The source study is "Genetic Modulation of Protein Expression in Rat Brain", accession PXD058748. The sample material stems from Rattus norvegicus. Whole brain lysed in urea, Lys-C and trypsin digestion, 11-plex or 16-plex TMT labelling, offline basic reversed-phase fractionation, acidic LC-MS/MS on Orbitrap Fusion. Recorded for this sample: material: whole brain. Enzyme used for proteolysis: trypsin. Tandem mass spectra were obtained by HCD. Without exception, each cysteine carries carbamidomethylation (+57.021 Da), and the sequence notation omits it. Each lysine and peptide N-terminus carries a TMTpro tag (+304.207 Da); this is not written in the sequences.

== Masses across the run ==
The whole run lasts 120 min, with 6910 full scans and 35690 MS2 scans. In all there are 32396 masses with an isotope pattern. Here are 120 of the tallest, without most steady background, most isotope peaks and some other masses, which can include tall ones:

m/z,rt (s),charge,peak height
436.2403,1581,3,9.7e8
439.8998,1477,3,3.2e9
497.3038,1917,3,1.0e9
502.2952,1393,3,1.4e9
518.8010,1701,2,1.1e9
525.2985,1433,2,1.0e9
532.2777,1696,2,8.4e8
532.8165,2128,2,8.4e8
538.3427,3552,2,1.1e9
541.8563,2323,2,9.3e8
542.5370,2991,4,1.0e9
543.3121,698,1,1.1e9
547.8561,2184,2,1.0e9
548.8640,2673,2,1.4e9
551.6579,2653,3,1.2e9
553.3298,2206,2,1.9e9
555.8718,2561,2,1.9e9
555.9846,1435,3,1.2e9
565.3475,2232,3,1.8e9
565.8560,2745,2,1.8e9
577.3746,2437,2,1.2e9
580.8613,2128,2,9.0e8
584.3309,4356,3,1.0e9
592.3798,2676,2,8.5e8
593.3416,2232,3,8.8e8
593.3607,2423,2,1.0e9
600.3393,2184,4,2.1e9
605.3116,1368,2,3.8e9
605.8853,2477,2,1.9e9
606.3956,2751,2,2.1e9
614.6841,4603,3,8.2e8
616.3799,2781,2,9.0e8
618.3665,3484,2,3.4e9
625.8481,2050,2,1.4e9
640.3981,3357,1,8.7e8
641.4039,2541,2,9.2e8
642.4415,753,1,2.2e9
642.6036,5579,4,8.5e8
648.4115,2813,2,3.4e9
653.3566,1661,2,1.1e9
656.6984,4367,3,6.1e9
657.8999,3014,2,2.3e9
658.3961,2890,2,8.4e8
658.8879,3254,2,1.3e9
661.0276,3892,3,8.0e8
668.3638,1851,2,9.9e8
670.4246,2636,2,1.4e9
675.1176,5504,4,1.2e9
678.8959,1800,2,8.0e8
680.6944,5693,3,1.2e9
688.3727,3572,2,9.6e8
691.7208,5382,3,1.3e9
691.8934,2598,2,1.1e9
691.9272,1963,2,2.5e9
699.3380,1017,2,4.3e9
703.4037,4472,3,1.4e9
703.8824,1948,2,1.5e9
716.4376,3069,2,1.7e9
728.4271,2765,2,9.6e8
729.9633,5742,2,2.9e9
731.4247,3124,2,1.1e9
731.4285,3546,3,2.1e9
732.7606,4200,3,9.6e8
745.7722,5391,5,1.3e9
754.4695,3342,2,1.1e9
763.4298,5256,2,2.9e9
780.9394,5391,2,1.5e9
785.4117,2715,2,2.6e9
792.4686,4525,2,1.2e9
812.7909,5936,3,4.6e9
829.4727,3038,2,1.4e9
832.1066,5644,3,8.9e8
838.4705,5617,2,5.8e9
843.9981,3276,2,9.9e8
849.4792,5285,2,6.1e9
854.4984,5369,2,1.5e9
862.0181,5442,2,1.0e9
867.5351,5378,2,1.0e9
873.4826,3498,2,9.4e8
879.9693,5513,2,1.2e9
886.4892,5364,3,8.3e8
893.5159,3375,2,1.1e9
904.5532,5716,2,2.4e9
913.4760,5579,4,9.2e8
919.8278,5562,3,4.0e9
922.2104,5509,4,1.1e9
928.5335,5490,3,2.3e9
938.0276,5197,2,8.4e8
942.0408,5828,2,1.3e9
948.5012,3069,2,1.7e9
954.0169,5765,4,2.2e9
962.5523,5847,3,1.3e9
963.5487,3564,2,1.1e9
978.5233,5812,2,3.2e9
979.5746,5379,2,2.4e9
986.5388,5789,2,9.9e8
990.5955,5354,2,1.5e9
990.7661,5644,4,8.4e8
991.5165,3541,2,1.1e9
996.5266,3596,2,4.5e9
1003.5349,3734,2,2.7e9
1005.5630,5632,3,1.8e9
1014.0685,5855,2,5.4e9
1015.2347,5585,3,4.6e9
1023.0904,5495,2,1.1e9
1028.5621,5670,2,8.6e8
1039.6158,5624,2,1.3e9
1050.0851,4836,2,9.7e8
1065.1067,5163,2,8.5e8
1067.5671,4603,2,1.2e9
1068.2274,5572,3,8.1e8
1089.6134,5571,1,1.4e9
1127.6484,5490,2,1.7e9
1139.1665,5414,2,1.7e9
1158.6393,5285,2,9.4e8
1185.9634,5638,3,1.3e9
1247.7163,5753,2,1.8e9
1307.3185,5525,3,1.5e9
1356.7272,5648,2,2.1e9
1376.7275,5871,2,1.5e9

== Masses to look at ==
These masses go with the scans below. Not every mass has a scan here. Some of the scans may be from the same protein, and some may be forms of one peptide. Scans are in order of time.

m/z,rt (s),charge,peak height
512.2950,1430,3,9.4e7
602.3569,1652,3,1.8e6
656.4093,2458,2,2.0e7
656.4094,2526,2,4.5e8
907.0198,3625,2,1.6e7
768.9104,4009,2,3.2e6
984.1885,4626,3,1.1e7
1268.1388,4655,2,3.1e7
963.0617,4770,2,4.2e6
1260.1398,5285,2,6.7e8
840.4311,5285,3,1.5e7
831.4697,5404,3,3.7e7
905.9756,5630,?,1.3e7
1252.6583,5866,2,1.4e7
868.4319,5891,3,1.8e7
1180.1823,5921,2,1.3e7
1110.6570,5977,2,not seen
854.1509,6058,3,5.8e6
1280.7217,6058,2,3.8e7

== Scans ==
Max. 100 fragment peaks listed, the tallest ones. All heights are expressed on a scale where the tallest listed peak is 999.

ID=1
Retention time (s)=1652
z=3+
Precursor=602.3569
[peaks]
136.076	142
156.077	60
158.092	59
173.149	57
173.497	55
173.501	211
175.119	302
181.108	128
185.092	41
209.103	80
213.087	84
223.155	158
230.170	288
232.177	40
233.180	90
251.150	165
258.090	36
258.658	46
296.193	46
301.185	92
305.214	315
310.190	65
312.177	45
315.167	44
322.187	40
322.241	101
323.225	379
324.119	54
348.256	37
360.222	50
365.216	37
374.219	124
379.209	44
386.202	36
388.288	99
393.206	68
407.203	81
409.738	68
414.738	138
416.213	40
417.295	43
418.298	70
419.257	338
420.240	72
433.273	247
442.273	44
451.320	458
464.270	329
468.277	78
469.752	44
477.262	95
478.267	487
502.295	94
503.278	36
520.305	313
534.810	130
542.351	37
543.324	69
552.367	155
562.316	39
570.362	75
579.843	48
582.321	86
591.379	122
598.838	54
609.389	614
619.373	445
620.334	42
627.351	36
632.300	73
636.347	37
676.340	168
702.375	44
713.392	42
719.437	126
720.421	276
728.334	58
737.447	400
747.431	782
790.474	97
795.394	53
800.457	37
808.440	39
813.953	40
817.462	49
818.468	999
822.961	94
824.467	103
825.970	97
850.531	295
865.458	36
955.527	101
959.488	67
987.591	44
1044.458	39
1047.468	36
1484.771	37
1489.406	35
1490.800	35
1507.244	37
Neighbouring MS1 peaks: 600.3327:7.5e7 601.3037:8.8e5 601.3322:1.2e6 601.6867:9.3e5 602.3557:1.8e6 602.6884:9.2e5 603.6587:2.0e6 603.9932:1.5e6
Annotation: int AH-CO at 181.108 | int AH at 209.103 | int HL-CO at 223.155 | int HL at 251.150 | y3-H2O++ at 296.193 | cleaved tag at 305.214 | int SVQ at 315.167 | int AHL at 322.187 | y4-H2O++ at 360.222 | int HLQ at 379.209 | int SVQA at 386.202 | b1 at 433.273 | y1 at 451.320 | b6-NH3++ at 469.752 | b6++ at 478.267 | b2-H2O at 502.295 | b2-NH3 at 503.278 | b2 at 520.305 | b7++ at 534.810 | y2 at 552.367 | a3 at 591.379 | b8++ at 598.838 | y3 at 609.389 | b3 at 619.373 | b9++ at 627.351 | y4-H2O at 719.437 | y4-NH3 at 720.421 | y4 at 737.447 | b4 at 747.431 | a5 at 790.474 | b5-H2O at 800.457 | b5 at 818.468 | y5 at 850.531 | b6 at 955.527 | y6 at 987.591
Potential peptides:
1. QSVQAHLQGTK (0.99)

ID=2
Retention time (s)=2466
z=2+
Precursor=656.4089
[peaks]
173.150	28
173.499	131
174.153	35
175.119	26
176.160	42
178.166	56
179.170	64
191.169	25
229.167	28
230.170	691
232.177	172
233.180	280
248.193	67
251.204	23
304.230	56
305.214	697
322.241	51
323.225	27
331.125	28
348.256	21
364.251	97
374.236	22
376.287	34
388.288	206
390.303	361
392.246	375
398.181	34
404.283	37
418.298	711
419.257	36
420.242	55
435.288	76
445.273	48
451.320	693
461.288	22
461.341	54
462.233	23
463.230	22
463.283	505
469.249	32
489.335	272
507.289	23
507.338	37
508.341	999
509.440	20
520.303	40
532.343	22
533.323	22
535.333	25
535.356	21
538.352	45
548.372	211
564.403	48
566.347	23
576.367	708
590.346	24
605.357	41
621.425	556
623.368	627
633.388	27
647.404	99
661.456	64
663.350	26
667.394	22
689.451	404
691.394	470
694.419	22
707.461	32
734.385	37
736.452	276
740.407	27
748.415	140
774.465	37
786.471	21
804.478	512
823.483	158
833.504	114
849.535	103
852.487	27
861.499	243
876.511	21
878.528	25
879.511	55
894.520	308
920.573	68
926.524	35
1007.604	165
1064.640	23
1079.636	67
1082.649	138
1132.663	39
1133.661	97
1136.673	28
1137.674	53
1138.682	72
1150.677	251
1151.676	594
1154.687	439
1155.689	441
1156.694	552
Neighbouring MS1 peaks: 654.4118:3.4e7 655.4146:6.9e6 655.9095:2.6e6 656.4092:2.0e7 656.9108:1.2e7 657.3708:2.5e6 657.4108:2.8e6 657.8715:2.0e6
Annotation: cleaved tag at 305.214 | int ASDG at 331.125 | a1 at 390.303 | b1 at 418.298 | y1 at 451.320 | a2 at 461.341 | b2 at 489.335 | a3 at 548.372 | y2 at 564.403 | b3 at 576.367 | y3 at 621.425 | parent-H2O++ at 647.404 | b4 at 691.394 | y4 at 736.452 | b5 at 748.415 | y5 at 823.483 | a6 at 833.504 | b6 at 861.499 | y6-H2O at 876.511 | y6 at 894.520
Potential peptides:
1. IASDGLK (0.85)

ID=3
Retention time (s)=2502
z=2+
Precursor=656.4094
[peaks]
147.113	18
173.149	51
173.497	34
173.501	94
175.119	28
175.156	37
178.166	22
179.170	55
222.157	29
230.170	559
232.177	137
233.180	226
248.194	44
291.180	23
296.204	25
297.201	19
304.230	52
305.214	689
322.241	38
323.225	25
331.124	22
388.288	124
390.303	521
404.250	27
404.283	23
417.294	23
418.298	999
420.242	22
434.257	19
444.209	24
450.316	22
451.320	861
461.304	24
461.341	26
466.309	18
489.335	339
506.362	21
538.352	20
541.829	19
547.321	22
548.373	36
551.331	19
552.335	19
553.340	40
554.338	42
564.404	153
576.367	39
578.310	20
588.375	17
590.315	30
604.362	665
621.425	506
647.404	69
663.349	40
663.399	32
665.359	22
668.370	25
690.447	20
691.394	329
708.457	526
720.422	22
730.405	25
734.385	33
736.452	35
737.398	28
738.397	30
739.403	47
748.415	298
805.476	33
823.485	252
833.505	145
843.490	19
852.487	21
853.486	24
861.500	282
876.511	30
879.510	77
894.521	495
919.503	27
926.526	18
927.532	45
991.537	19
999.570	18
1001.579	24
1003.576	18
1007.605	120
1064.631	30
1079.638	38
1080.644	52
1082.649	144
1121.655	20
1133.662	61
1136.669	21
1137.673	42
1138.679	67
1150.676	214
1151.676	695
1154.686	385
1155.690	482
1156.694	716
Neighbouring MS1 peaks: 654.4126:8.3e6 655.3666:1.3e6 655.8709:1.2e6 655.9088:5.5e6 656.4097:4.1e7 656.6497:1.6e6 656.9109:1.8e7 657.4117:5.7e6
Same precursor as scan 2. Shared peaks include that scan's b5, b6, y1, y2, y3, y4, y5 and y6.
Annotation: cleaved tag at 305.214 | int ASDG at 331.124 | a1 at 390.303 | b1 at 418.298 | y1 at 451.320 | a2 at 461.341 | b2 at 489.335 | a3 at 548.373 | y2 at 564.404 | b3 at 576.367 | y3 at 621.425 | parent-H2O++ at 647.404 | a4 at 663.399 | b4 at 691.394 | a5 at 720.422 | b5-H2O at 730.405 | y4 at 736.452 | b5 at 748.415 | y5-H2O at 805.476 | y5 at 823.485 | a6 at 833.505 | b6-H2O at 843.490 | b6 at 861.500 | y6-H2O at 876.511 | y6 at 894.521
Potential peptides:
1. IASDGLK (0.85)

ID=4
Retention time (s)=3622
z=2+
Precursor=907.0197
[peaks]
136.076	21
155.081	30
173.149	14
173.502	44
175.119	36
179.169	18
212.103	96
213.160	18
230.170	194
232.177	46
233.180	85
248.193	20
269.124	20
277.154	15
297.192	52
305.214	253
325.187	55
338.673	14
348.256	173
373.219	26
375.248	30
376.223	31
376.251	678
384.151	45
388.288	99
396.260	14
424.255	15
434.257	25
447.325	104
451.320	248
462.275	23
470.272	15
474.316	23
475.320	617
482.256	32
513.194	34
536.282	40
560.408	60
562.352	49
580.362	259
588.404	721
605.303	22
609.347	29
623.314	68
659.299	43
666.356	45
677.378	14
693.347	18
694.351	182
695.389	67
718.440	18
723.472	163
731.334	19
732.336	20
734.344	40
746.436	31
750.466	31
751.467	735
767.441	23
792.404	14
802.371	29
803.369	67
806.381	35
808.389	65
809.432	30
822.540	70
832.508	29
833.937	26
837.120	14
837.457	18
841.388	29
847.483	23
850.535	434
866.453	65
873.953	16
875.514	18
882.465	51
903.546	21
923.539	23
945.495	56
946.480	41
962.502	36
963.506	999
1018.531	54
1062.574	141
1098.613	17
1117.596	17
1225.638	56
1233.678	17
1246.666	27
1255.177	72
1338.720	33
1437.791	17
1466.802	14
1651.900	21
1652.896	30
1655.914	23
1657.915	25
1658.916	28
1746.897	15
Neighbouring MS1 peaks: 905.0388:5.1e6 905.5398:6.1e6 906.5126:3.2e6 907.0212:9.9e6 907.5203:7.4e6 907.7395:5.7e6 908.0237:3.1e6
Annotation: immonium Y at 136.076 | int PG at 155.081 | int VL at 213.160 | int PGN at 269.124 | int LY at 277.154 | cleaved tag at 305.214 | a1 at 348.256 | int VLY at 376.223 | b1 at 376.251 | int PGND at 384.151 | a2 at 447.325 | y1 at 451.320 | b2 at 475.320 | y6++ at 482.256 | int PGNDE at 513.194 | a3 at 560.408 | y2-H2O at 562.352 | y2 at 580.362 | b3 at 588.404 | y3-H2O at 677.378 | y3 at 695.389 | a4 at 723.472 | b4 at 751.467 | y4-NH3 at 792.404 | y4 at 809.432 | a5 at 822.540 | b5 at 850.535 | y5 at 866.453 | y6-H2O at 945.495 | y6-NH3 at 946.480 | y6 at 963.506 | y7 at 1062.574 | y8 at 1225.638 | b9 at 1233.678 | y9 at 1338.720 | y10 at 1437.791
Potential peptides:
1. AVLYVPGNDEK (0.99)

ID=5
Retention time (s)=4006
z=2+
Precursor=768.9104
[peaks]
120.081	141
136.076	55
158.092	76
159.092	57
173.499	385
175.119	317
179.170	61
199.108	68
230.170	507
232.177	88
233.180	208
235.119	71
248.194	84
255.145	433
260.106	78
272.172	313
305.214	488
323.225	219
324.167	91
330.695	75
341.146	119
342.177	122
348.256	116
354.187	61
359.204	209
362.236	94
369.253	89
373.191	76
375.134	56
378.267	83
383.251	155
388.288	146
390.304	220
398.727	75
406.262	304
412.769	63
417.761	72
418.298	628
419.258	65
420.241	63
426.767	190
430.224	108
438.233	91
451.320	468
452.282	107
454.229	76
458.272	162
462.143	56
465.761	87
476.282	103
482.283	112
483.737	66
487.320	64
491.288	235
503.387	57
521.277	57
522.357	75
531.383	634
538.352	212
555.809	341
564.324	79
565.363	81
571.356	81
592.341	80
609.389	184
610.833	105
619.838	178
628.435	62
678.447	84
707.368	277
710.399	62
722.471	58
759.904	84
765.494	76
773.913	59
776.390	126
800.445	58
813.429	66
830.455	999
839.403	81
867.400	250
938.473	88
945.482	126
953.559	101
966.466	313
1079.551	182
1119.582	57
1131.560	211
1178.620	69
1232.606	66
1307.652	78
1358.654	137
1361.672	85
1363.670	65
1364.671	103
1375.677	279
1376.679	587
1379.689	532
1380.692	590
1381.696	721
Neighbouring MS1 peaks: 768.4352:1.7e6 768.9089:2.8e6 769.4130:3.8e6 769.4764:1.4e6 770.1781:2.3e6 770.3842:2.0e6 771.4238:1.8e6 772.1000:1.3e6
Annotation: y1-NH3 at 158.092 | immonium W at 159.092 | y1 at 175.119 | y2-NH3 at 255.145 | y2 at 272.172 | cleaved tag at 305.214 | y3-NH3 at 342.177 | y3 at 359.204 | int CVL at 373.191 | int DCV at 375.134 | a1 at 378.267 | b1 at 406.262 | y4 at 458.272 | int WDC at 462.143 | y5 at 571.356 | b2 at 592.341 | b3 at 707.368 | parent-H2O++ at 759.904 | y7-NH3 at 813.429 | y7 at 830.455 | a4 at 839.403 | b4 at 867.400 | a5 at 938.473 | y8 at 945.482 | b5 at 966.466 | b6 at 1079.551 | y9 at 1131.560 | b7 at 1178.620
Potential peptides:
1. TWDCVLVSPR (0.99)

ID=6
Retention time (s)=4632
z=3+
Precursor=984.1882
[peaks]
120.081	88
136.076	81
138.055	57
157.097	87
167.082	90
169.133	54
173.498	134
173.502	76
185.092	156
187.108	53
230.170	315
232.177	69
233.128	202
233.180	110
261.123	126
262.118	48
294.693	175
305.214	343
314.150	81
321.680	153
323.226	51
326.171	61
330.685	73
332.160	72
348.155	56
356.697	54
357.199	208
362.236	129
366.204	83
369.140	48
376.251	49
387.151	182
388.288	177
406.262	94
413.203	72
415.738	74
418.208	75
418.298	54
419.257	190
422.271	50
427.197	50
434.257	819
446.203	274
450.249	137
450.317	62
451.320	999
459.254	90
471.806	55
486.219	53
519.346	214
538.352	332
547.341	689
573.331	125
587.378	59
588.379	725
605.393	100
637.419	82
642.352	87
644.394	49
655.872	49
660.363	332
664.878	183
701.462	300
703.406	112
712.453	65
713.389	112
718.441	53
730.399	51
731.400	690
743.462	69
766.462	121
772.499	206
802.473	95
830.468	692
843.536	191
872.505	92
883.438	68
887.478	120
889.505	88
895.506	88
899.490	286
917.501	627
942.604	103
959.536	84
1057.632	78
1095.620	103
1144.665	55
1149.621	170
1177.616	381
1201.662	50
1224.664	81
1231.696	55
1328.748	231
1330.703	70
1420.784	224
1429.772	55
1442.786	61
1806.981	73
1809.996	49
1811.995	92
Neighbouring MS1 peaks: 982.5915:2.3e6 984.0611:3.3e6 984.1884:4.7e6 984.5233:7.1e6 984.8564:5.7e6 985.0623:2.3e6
Annotation: immonium F at 120.081 | immonium Y at 136.076 | int SP-CO at 157.097 | int SP-H2O at 167.082 | int SP at 185.092 | int VS at 187.108 | int PY-CO at 233.128 | int PY at 261.123 | int FN at 262.118 | y2++ at 294.693 | cleaved tag at 305.214 | int PSF-H2O at 314.150 | int PSF at 332.160 | int SPY at 348.155 | b1 at 362.236 | int PSSD at 387.151 | b2 at 419.257 | y5++ at 422.271 | int PSFN at 446.203 | y1 at 451.320 | y6++ at 471.806 | int PSSDV at 486.219 | b4 at 573.331 | y2 at 588.379 | b5-H2O at 642.352 | y10-H2O++ at 655.872 | b5 at 660.363 | y10++ at 664.878 | y3 at 701.462 | a6 at 703.406 | b6-H2O at 713.389 | b6 at 731.400 | y4 at 772.499 | a7 at 802.473 | b7 at 830.468 | y5 at 843.536 | y14++ at 887.478 | a8 at 889.505 | b8-H2O at 899.490 | b8 at 917.501 | y6 at 942.604 | y7 at 1057.632 | y8 at 1144.665 | a10 at 1149.621 | b10 at 1177.616 | y9 at 1231.696 | y10 at 1328.748 | y11 at 1442.786
Potential peptides:
1. GGPGSAVSPYPSFNPSSDVAALHK (0.99)

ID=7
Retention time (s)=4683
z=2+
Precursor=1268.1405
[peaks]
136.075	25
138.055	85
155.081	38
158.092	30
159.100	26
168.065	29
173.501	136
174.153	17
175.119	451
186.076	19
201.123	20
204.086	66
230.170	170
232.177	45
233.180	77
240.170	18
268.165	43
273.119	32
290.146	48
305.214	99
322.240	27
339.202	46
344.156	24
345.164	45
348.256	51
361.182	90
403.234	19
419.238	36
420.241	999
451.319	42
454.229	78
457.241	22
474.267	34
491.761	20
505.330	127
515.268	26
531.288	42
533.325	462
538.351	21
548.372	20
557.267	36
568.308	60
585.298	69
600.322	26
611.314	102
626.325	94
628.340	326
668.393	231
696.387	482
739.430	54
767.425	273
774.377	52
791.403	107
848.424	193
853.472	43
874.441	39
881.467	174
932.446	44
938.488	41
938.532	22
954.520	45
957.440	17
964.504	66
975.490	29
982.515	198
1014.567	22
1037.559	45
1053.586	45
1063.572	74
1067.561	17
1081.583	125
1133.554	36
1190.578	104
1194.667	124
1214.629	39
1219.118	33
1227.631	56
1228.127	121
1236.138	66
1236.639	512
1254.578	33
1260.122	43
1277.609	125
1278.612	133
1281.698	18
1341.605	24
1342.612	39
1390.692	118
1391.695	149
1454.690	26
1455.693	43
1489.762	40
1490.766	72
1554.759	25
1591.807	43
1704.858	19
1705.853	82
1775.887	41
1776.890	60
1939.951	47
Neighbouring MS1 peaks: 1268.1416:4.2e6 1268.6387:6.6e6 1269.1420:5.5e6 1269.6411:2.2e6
Annotation: immonium Y at 136.075 | int PG at 155.081 | y1-NH3 at 158.092 | y1 at 175.119 | int TV at 201.123 | int PGI at 268.165 | y2-NH3 at 273.119 | y2 at 290.146 | cleaved tag at 305.214 | int PGIA at 339.202 | y3-NH3 at 344.156 | y3 at 361.182 | b1 at 420.241 | int PGIAD at 454.229 | y4-NH3 at 457.241 | y4 at 474.267 | a2 at 505.330 | y5 at 531.288 | b2 at 533.325 | y6-NH3 at 611.314 | y6 at 628.340 | a3 at 668.393 | b3 at 696.387 | a4 at 739.430 | b4 at 767.425 | y7-NH3 at 774.377 | y7 at 791.403 | a5 at 853.472 | y8-CH4SO at 874.441 | b5 at 881.467 | a6 at 954.520 | b6-H2O at 964.504 | y9-CH4SO at 975.490 | b6 at 982.515 | a7 at 1053.586 | b7-H2O at 1063.572 | b7 at 1081.583 | y11-CH4SO at 1133.554 | y12-CH4SO at 1190.578 | b8 at 1194.667 | parent-CH4SO++ at 1236.138 | y12 at 1254.578 | y13-CH4SO at 1277.609 | y13-CH4SO isotope at 1278.612 | b9 at 1281.698 | y13 at 1341.605 | y13 isotope at 1342.612 | y14-CH4SO at 1390.692 | y14-CH4SO isotope at 1391.695 | y14 at 1454.690 | y14 isotope at 1455.693 | y15-CH4SO at 1489.762 | y17-CH4SO at 1704.858 | y18-CH4SO at 1775.887 | y18-CH4SO isotope at 1776.890
Potential peptides:
1. DLYANTVLSGGTTM[Oxidation]YPGIADR (0.99)

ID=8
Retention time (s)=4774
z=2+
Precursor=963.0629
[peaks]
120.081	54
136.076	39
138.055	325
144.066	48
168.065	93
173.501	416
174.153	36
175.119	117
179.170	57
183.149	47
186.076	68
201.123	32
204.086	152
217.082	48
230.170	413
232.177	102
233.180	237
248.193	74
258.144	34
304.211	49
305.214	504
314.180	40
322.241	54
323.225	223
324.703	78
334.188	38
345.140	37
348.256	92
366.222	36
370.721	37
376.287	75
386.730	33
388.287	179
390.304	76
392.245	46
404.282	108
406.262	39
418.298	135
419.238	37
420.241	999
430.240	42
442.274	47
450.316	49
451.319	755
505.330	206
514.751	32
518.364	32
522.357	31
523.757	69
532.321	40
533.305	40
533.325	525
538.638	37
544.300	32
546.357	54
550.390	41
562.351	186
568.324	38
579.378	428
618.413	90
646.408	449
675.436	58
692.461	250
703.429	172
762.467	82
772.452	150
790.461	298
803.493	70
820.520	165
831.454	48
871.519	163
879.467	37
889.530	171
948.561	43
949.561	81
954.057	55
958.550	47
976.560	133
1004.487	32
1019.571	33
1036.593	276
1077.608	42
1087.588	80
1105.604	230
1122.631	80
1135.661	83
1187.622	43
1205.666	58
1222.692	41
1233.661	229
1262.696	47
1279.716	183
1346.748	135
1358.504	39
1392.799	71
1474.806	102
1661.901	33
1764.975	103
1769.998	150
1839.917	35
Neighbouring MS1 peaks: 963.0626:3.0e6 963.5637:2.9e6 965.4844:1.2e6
Annotation: int SE at 217.082 | int LGS at 258.144 | cleaved tag at 305.214 | int SEQ at 345.140 | a1 at 392.245 | b1 at 420.241 | y1 at 451.319 | a2 at 505.330 | b2 at 533.325 | y2-NH3 at 562.351 | y2 at 579.378 | a3 at 618.413 | b3 at 646.408 | y3-NH3 at 675.436 | y3 at 692.461 | b4 at 703.429 | a5 at 762.467 | b5-H2O at 772.452 | b5 at 790.461 | y4-NH3 at 803.493 | y4 at 820.520 | b6-H2O at 871.519 | b6 at 889.530 | a7 at 948.561 | y5 at 949.561 | parent-H2O++ at 954.057 | b7-H2O at 958.550 | b7 at 976.560 | y6-NH3 at 1019.571 | y6 at 1036.593 | a8 at 1077.608 | b8-H2O at 1087.588 | b8 at 1105.604 | y7 at 1135.661 | y8-NH3 at 1205.666 | y8 at 1222.692 | b9 at 1233.661 | y9-NH3 at 1262.696 | y9 at 1279.716 | b10 at 1346.748 | y10 at 1392.799 | b11 at 1474.806
Potential peptides:
1. DILGSVSEQIQK (0.99)

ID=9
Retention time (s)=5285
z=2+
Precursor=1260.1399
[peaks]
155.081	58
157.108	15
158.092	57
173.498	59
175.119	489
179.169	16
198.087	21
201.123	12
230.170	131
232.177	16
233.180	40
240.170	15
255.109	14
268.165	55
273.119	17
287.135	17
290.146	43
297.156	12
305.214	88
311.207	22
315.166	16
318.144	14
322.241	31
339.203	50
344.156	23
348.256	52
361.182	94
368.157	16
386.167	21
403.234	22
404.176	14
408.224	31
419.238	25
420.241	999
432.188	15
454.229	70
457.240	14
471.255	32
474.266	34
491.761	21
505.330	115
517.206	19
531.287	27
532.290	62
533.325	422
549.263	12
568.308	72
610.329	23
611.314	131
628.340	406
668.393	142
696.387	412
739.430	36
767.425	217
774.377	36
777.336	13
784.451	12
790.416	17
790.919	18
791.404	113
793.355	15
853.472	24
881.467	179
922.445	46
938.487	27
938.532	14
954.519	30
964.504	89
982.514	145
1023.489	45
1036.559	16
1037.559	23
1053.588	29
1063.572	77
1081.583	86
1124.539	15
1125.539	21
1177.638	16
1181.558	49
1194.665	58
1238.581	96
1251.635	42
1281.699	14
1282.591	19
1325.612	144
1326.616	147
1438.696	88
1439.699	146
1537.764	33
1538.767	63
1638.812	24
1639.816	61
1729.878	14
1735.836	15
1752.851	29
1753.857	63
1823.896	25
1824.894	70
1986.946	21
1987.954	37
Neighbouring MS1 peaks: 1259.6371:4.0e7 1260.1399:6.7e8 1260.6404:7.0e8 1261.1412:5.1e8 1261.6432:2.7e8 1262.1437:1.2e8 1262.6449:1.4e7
Compared with scan 7, the neutral mass is about 16.00 Da lighter. Shared peaks include scan 7's b9, y1, y2, y3, y4, y5, y6 and y7. Shifted by that mass: that scan's y12 to 1238.581, y13 to 1325.612, y14 to 1438.696.
Annotation: int PG at 155.081 | y1-H2O at 157.108 | y1-NH3 at 158.092 | y1 at 175.119 | int TV at 201.123 | int PGI at 268.165 | y2-NH3 at 273.119 | int ANT at 287.135 | y2 at 290.146 | int NTV-H2O at 297.156 | cleaved tag at 305.214 | int NTV at 315.166 | int YPG at 318.144 | int PGIA at 339.203 | y3-NH3 at 344.156 | y3 at 361.182 | b1 at 420.241 | int PGIAD at 454.229 | y4-NH3 at 457.240 | y4 at 474.266 | a2 at 505.330 | y5 at 531.287 | b2 at 533.325 | y6-H2O at 610.329 | y6-NH3 at 611.314 | y6 at 628.340 | a3 at 668.393 | b3 at 696.387 | a4 at 739.430 | b4 at 767.425 | y7-NH3 at 774.377 | y7 at 791.404 | a5 at 853.472 | b5 at 881.467 | y8 at 922.445 | a6 at 954.519 | b6-H2O at 964.504 | b6 at 982.514 | y9 at 1023.489 | a7 at 1053.588 | b7-H2O at 1063.572 | b7 at 1081.583 | y10 at 1124.539 | y10 isotope at 1125.539 | b8-NH3 at 1177.638 | y11 at 1181.558 | b8 at 1194.665 | y12 at 1238.581 | parent-NH3++ at 1251.635 | b9 at 1281.699 | y13 at 1325.612 | y13 isotope at 1326.616 | y14 at 1438.696 | y14 isotope at 1439.699 | y15 at 1537.764 | y16 at 1638.812 | y17-NH3 at 1735.836 | y17 at 1752.851 | y18 at 1823.896 | y19 at 1986.946 | y19 isotope at 1987.954
Potential peptides:
1. DLYANTVLSGGTTMYPGIADR (0.99)

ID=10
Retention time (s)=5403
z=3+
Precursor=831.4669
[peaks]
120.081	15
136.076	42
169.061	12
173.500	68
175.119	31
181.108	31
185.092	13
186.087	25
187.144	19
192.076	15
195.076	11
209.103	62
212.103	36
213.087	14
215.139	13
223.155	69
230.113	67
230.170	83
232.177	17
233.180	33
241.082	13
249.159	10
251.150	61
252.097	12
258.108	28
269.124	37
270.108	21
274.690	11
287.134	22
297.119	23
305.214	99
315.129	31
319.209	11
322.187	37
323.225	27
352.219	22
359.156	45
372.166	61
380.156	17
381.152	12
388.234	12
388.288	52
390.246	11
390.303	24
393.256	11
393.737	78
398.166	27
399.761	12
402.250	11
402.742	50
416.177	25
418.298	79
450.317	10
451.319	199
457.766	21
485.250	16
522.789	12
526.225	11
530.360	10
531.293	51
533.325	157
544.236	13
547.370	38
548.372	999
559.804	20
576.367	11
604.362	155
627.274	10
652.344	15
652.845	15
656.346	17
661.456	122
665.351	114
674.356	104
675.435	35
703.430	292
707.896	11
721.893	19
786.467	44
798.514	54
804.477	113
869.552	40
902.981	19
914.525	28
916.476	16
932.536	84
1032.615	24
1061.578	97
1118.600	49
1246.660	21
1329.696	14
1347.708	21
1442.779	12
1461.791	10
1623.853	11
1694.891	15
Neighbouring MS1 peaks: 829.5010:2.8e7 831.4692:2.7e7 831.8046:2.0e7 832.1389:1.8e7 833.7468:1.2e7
Annotation: immonium Y at 136.076 | int AH-CO at 181.108 | int GQ at 186.087 | int TL-CO at 187.144 | int AH at 209.103 | int TQ-H2O at 212.103 | int TL at 215.139 | int HL-CO at 223.155 | int TQ at 230.113 | int HL at 251.150 | int QE at 258.108 | int GQT-H2O at 269.124 | y2++ at 274.690 | int GQT at 287.134 | int QEG-H2O at 297.119 | cleaved tag at 305.214 | int QEG at 315.129 | int AHL at 322.187 | int TQE at 359.156 | int YAH at 372.166 | a1 at 390.303 | y4++ at 399.761 | int TQEG at 416.177 | b1 at 418.298 | y1 at 451.319 | int LYAH at 485.250 | y2-H2O at 530.360 | b2 at 533.325 | y2 at 548.372 | a3 at 576.367 | b3 at 604.362 | y3 at 661.456 | a4 at 675.435 | b4 at 703.430 | b5-H2O at 786.467 | y4 at 798.514 | b5 at 804.477 | y5 at 869.552 | b6-H2O at 914.525 | b14++ at 916.476 | b6 at 932.536 | y6 at 1032.615 | b7 at 1061.578 | b8 at 1118.600 | b9 at 1246.660 | b10-H2O at 1329.696 | b10 at 1347.708 | b11-H2O at 1442.779 | b12 at 1623.853 | b13 at 1694.891
Potential peptides:
1. LDAVTQEGQTLYAHLPK (0.99)

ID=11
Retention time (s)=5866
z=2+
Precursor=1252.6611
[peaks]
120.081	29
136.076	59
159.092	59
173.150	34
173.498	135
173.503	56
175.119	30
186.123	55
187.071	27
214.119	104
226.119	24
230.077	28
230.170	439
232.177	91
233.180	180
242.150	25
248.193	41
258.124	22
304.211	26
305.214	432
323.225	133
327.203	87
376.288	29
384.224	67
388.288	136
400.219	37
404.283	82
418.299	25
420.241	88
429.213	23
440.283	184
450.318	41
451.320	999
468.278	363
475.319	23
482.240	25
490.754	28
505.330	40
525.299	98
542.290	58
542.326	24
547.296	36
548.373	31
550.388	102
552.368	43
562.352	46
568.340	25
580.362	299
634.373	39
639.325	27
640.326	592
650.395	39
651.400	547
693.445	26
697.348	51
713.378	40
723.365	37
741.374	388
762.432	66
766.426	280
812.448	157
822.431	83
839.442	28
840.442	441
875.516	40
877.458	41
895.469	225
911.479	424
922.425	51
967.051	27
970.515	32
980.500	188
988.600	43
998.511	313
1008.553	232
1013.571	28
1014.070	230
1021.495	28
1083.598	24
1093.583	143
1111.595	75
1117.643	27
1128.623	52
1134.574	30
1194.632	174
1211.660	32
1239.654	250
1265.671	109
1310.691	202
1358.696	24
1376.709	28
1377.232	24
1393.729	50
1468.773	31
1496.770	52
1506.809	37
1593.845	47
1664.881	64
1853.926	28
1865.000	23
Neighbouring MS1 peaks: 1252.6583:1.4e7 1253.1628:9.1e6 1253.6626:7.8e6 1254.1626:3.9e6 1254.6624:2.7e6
Annotation: immonium Y at 136.076 | immonium W at 159.092 | int DA at 187.071 | int LQ at 242.150 | int AW at 258.124 | cleaved tag at 305.214 | int ASLQ at 400.219 | int WLE at 429.213 | a1 at 440.283 | y1 at 451.320 | b1 at 468.278 | b2 at 525.299 | y2-H2O at 562.352 | y2 at 580.362 | y3-NH3 at 634.373 | b3 at 640.326 | y3 at 651.400 | a4 at 713.378 | b4-H2O at 723.365 | b4 at 741.374 | y4 at 766.426 | a5 at 812.448 | b5-H2O at 822.431 | b5 at 840.442 | y5-H2O at 877.458 | y5 at 895.469 | b6 at 911.479 | a7 at 970.515 | b7-H2O at 980.500 | b7 at 998.511 | y6 at 1008.553 | a8 at 1083.598 | b8-H2O at 1093.583 | b8 at 1111.595 | y7 at 1194.632 | a9 at 1211.660 | b9 at 1239.654 | y8 at 1265.671 | b10 at 1310.691 | y9-NH3 at 1376.709 | y9 at 1393.729 | a11 at 1468.773 | b11 at 1496.770 | y10 at 1506.809 | y11 at 1593.845 | y12 at 1664.881 | b14 at 1853.926 | y14 at 1865.000
Potential peptides:
1. YGDTVASLQAWLEDAEK (0.99)

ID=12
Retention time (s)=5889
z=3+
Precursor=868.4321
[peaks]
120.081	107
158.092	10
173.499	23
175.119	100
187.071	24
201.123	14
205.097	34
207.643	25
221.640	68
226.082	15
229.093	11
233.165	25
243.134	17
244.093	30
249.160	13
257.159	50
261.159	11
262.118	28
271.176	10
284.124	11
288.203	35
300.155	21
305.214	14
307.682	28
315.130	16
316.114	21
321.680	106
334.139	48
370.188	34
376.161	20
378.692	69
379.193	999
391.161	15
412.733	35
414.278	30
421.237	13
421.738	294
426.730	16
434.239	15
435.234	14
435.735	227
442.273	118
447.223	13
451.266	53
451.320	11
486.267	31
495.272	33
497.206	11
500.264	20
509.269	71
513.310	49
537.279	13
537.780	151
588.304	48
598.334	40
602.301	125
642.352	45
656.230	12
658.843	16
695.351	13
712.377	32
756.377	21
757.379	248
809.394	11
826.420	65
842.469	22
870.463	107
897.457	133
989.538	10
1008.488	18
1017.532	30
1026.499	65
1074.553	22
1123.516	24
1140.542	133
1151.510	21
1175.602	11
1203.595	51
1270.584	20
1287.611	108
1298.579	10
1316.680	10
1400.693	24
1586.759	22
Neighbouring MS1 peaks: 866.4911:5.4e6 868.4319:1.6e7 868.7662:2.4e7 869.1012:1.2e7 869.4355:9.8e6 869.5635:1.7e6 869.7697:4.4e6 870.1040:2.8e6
Annotation: immonium F at 120.081 | y1-NH3 at 158.092 | y1 at 175.119 | int GE at 187.071 | int FG at 205.097 | b1++ at 221.640 | int NE-H2O at 226.082 | int NN at 229.093 | int IF-CO at 233.165 | int EL at 243.134 | int NE at 244.093 | b2++ at 257.159 | int IF at 261.159 | int FN at 262.118 | y2-NH3 at 271.176 | y2 at 288.203 | int GEL at 300.155 | cleaved tag at 305.214 | int NEA at 315.130 | int AED at 316.114 | b3++ at 321.680 | int FGE at 334.139 | b4-H2O++ at 370.188 | int NNF at 376.161 | b4++ at 379.193 | int FNE at 391.161 | a1 at 414.278 | b5-H2O++ at 426.730 | y3-NH3 at 434.239 | b5++ at 435.735 | b1 at 442.273 | int IFGE at 447.223 | y3 at 451.266 | b6-H2O++ at 500.264 | b6++ at 509.269 | b2 at 513.310 | b7++ at 537.780 | y4 at 598.334 | b8++ at 602.301 | b3 at 642.352 | b9++ at 658.843 | y5-NH3 at 695.351 | y5 at 712.377 | b4 at 757.379 | y6-NH3 at 809.394 | y6 at 826.420 | a5 at 842.469 | b5 at 870.463 | y7 at 897.457 | a6 at 989.538 | y8-H2O at 1008.488 | b6 at 1017.532 | y8 at 1026.499 | b7 at 1074.553 | y9-NH3 at 1123.516 | y9 at 1140.542 | a8 at 1175.602 | b8 at 1203.595 | y10-NH3 at 1270.584 | y10 at 1287.611 | b9 at 1316.680 | y11 at 1400.693 | y13 at 1586.759
Potential peptides:
1. HAEDIFGELFNEANNFYIR (0.99)

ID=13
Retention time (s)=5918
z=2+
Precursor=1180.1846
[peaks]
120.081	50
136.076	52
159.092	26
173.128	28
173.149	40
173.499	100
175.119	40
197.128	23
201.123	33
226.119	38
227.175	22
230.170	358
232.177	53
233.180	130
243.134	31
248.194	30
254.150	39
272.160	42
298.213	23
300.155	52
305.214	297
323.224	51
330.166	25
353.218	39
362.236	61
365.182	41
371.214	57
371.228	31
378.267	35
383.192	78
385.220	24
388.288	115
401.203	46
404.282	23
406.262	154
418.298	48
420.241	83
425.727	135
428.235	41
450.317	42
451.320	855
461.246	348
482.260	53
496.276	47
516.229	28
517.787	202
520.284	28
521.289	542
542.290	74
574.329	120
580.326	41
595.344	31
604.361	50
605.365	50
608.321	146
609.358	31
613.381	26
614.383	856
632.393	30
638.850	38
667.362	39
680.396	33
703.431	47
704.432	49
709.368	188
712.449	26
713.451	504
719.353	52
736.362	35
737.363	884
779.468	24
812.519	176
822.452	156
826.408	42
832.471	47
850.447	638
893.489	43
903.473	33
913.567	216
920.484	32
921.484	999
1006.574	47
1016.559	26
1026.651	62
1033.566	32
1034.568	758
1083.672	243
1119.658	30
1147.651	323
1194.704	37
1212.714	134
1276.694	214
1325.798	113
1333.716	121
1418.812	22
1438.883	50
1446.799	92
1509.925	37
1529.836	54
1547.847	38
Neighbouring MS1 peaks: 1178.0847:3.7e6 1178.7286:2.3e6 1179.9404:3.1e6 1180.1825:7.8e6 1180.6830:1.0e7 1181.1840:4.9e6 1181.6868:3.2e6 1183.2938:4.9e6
Annotation: immonium Y at 136.076 | int TV-CO at 173.128 | int TV at 201.123 | int LL at 227.175 | int EI at 243.134 | int GLT-H2O at 254.150 | int GLT at 272.160 | int IAL at 298.213 | int LEG at 300.155 | cleaved tag at 305.214 | int SEI at 330.166 | int GLTV at 371.228 | a1 at 378.267 | int SEIA at 401.203 | b1 at 406.262 | y1 at 451.320 | b2 at 521.289 | a3 at 580.326 | b3 at 608.321 | y2 at 614.383 | a4 at 709.368 | y3 at 713.451 | b4-H2O at 719.353 | b4 at 737.363 | y4 at 812.519 | a5 at 822.452 | b5 at 850.447 | a6 at 893.489 | b6-H2O at 903.473 | y5 at 913.567 | b6 at 921.484 | a7 at 1006.574 | b7-H2O at 1016.559 | y6 at 1026.651 | b7 at 1034.568 | y7 at 1083.672 | a8 at 1119.658 | b8 at 1147.651 | y8-H2O at 1194.704 | y8 at 1212.714 | b9 at 1276.694 | y9 at 1325.798 | b10 at 1333.716 | a11 at 1418.812 | y10 at 1438.883 | b11 at 1446.799 | y11 at 1509.925 | b12-H2O at 1529.836 | b12 at 1547.847
Potential peptides:
1. TDSEIALLEGLTVVYK (0.99)

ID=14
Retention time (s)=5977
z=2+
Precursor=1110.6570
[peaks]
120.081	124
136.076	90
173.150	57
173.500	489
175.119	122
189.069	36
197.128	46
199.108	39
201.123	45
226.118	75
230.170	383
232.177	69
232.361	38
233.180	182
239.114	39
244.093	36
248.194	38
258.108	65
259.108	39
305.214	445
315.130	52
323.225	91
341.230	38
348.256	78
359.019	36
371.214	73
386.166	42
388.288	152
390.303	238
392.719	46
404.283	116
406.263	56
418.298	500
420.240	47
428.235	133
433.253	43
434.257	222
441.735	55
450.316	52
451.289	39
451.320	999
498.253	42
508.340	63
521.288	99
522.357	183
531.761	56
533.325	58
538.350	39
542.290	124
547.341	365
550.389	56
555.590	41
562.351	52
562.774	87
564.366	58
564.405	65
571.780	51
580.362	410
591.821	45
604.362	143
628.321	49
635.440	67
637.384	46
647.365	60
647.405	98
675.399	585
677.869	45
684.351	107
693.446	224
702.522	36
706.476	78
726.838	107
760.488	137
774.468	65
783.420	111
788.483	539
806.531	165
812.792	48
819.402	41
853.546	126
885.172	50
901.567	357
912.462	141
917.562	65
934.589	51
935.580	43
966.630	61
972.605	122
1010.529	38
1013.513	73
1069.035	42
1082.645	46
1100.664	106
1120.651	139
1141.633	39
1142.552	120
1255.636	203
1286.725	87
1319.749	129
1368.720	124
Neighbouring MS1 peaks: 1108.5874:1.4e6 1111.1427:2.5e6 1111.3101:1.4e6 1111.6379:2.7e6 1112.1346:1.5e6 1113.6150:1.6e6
Annotation: int EQ at 258.108 | cleaved tag at 305.214 | int QGE at 315.130 | int AQGE at 386.166 | a1 at 390.303 | b1 at 418.298 | y1 at 451.320 | b2 at 547.341 | y2-H2O at 562.351 | y2 at 580.362 | a3 at 647.405 | b3 at 675.399 | y3 at 693.446 | a4 at 760.488 | b4 at 788.483 | y4 at 806.531 | b5 at 901.567 | y5-NH3 at 917.562 | y5 at 934.589 | b6 at 972.605 | b7-H2O at 1082.645 | b7 at 1100.664 | y7 at 1120.651 | b9 at 1286.725 | y9 at 1319.749
Potential peptides:
1. IEQIIAQGEQLIEK (0.99)
Apparently also in the isolation window: ESYVETELIFALAK (2+), giving b2 at 521.288 | y2 at 522.357 | y3 at 635.440 | b3 at 684.351 | y4 at 706.476 | b4 at 783.420 | y5 at 853.546 | b5 at 912.462 | y6 at 966.630 | b6 at 1013.513 | b7 at 1142.552 | b8 at 1255.636 | b9 at 1368.720

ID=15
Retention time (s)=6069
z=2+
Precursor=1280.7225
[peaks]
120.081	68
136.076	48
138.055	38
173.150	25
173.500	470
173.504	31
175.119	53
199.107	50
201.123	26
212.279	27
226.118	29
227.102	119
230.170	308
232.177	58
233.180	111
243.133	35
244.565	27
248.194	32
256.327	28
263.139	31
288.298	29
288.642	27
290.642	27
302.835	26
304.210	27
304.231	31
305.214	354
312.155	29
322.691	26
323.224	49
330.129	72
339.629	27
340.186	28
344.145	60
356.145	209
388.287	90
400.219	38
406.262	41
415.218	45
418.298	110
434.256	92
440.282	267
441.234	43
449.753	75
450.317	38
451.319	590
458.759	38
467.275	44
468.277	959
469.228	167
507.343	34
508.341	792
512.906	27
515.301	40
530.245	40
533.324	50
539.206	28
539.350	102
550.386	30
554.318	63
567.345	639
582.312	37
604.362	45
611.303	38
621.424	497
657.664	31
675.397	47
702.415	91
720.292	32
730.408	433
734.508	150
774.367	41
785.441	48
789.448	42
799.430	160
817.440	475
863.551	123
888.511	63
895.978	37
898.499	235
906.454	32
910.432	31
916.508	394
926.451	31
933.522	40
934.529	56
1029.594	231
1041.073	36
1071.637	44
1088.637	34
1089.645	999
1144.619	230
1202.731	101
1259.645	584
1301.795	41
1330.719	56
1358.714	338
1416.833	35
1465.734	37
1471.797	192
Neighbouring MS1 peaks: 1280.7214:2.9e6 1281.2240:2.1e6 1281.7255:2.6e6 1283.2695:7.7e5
Annotation: immonium Y at 136.076 | int PE-CO at 199.107 | int PE at 227.102 | int EI at 243.133 | int VY at 263.139 | cleaved tag at 305.214 | int DDV at 330.129 | int IPE at 340.186 | int LDD at 344.145 | int PEE at 356.145 | int SVLD at 415.218 | a1 at 440.282 | y1 at 451.319 | b1 at 468.277 | int IPEE at 469.228 | y2 at 508.341 | a2 at 539.350 | b2 at 567.345 | int PEEIL at 582.312 | y3 at 621.424 | a3 at 702.415 | b3 at 730.408 | y4 at 734.508 | a4 at 789.448 | b4-H2O at 799.430 | b4 at 817.440 | y5 at 863.551 | a5 at 888.511 | b5-H2O at 898.499 | b5 at 916.508 | b6 at 1029.594 | y7-H2O at 1071.637 | y7 at 1089.645 | b7 at 1144.619 | y8 at 1202.731 | b8 at 1259.645 | y9 at 1301.795 | a9 at 1330.719 | b9 at 1358.714 | y10 at 1416.833 | b10 at 1471.797
Potential peptides:
1. YVYSVLDDVIPEEILGK (0.99)

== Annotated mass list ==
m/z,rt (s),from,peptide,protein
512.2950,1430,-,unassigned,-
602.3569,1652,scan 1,QSVQAHLQGTK,Syne1
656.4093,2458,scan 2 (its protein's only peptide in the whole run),IASDGLK,Rps3a (rests on one peptide)
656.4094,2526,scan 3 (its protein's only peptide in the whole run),IASDGLK,Rps3a (rests on one peptide)
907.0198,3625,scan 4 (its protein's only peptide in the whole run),AVLYVPGNDEK,Clybl (rests on one peptide)
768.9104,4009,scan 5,TWDCVLVSPR,Pla2g6
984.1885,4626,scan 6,GGPGSAVSPYPSFNPSSDVAALHK,Anxa1
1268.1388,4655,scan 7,DLYANTVLSGGTTM[Oxidation]YPGIADR,Actb (or a close relative)
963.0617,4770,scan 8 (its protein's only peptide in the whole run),DILGSVSEQIQK,Pnck (rests on one peptide)
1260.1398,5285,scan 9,DLYANTVLSGGTTMYPGIADR,Actb (or a close relative)
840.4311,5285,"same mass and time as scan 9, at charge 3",DLYANTVLSGGTTMYPGIADR,Actb (or a close relative)
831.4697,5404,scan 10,LDAVTQEGQTLYAHLPK,Syne1
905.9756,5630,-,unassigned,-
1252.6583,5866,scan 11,YGDTVASLQAWLEDAEK,Syne1
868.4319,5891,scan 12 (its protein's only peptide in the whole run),HAEDIFGELFNEANNFYIR,Wasf3 (rests on one peptide)
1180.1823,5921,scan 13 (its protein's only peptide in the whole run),TDSEIALLEGLTVVYK,Copz1 (rests on one peptide)
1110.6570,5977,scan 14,IEQIIAQGEQLIEK,Syne1
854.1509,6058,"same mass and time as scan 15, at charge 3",YVYSVLDDVIPEEILGK,Map2k4
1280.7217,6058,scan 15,YVYSVLDDVIPEEILGK,Map2k4

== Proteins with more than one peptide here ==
- Scans 1, 10, 11 and 14: 4 peptides of Spectrin repeat containing nuclear envelope protein 1 (Syne1, A0ABK0LEP2). These scans cover residues 608-624, 2451-2467, 3992-4002 and 8166-8179 of its 8820 residues.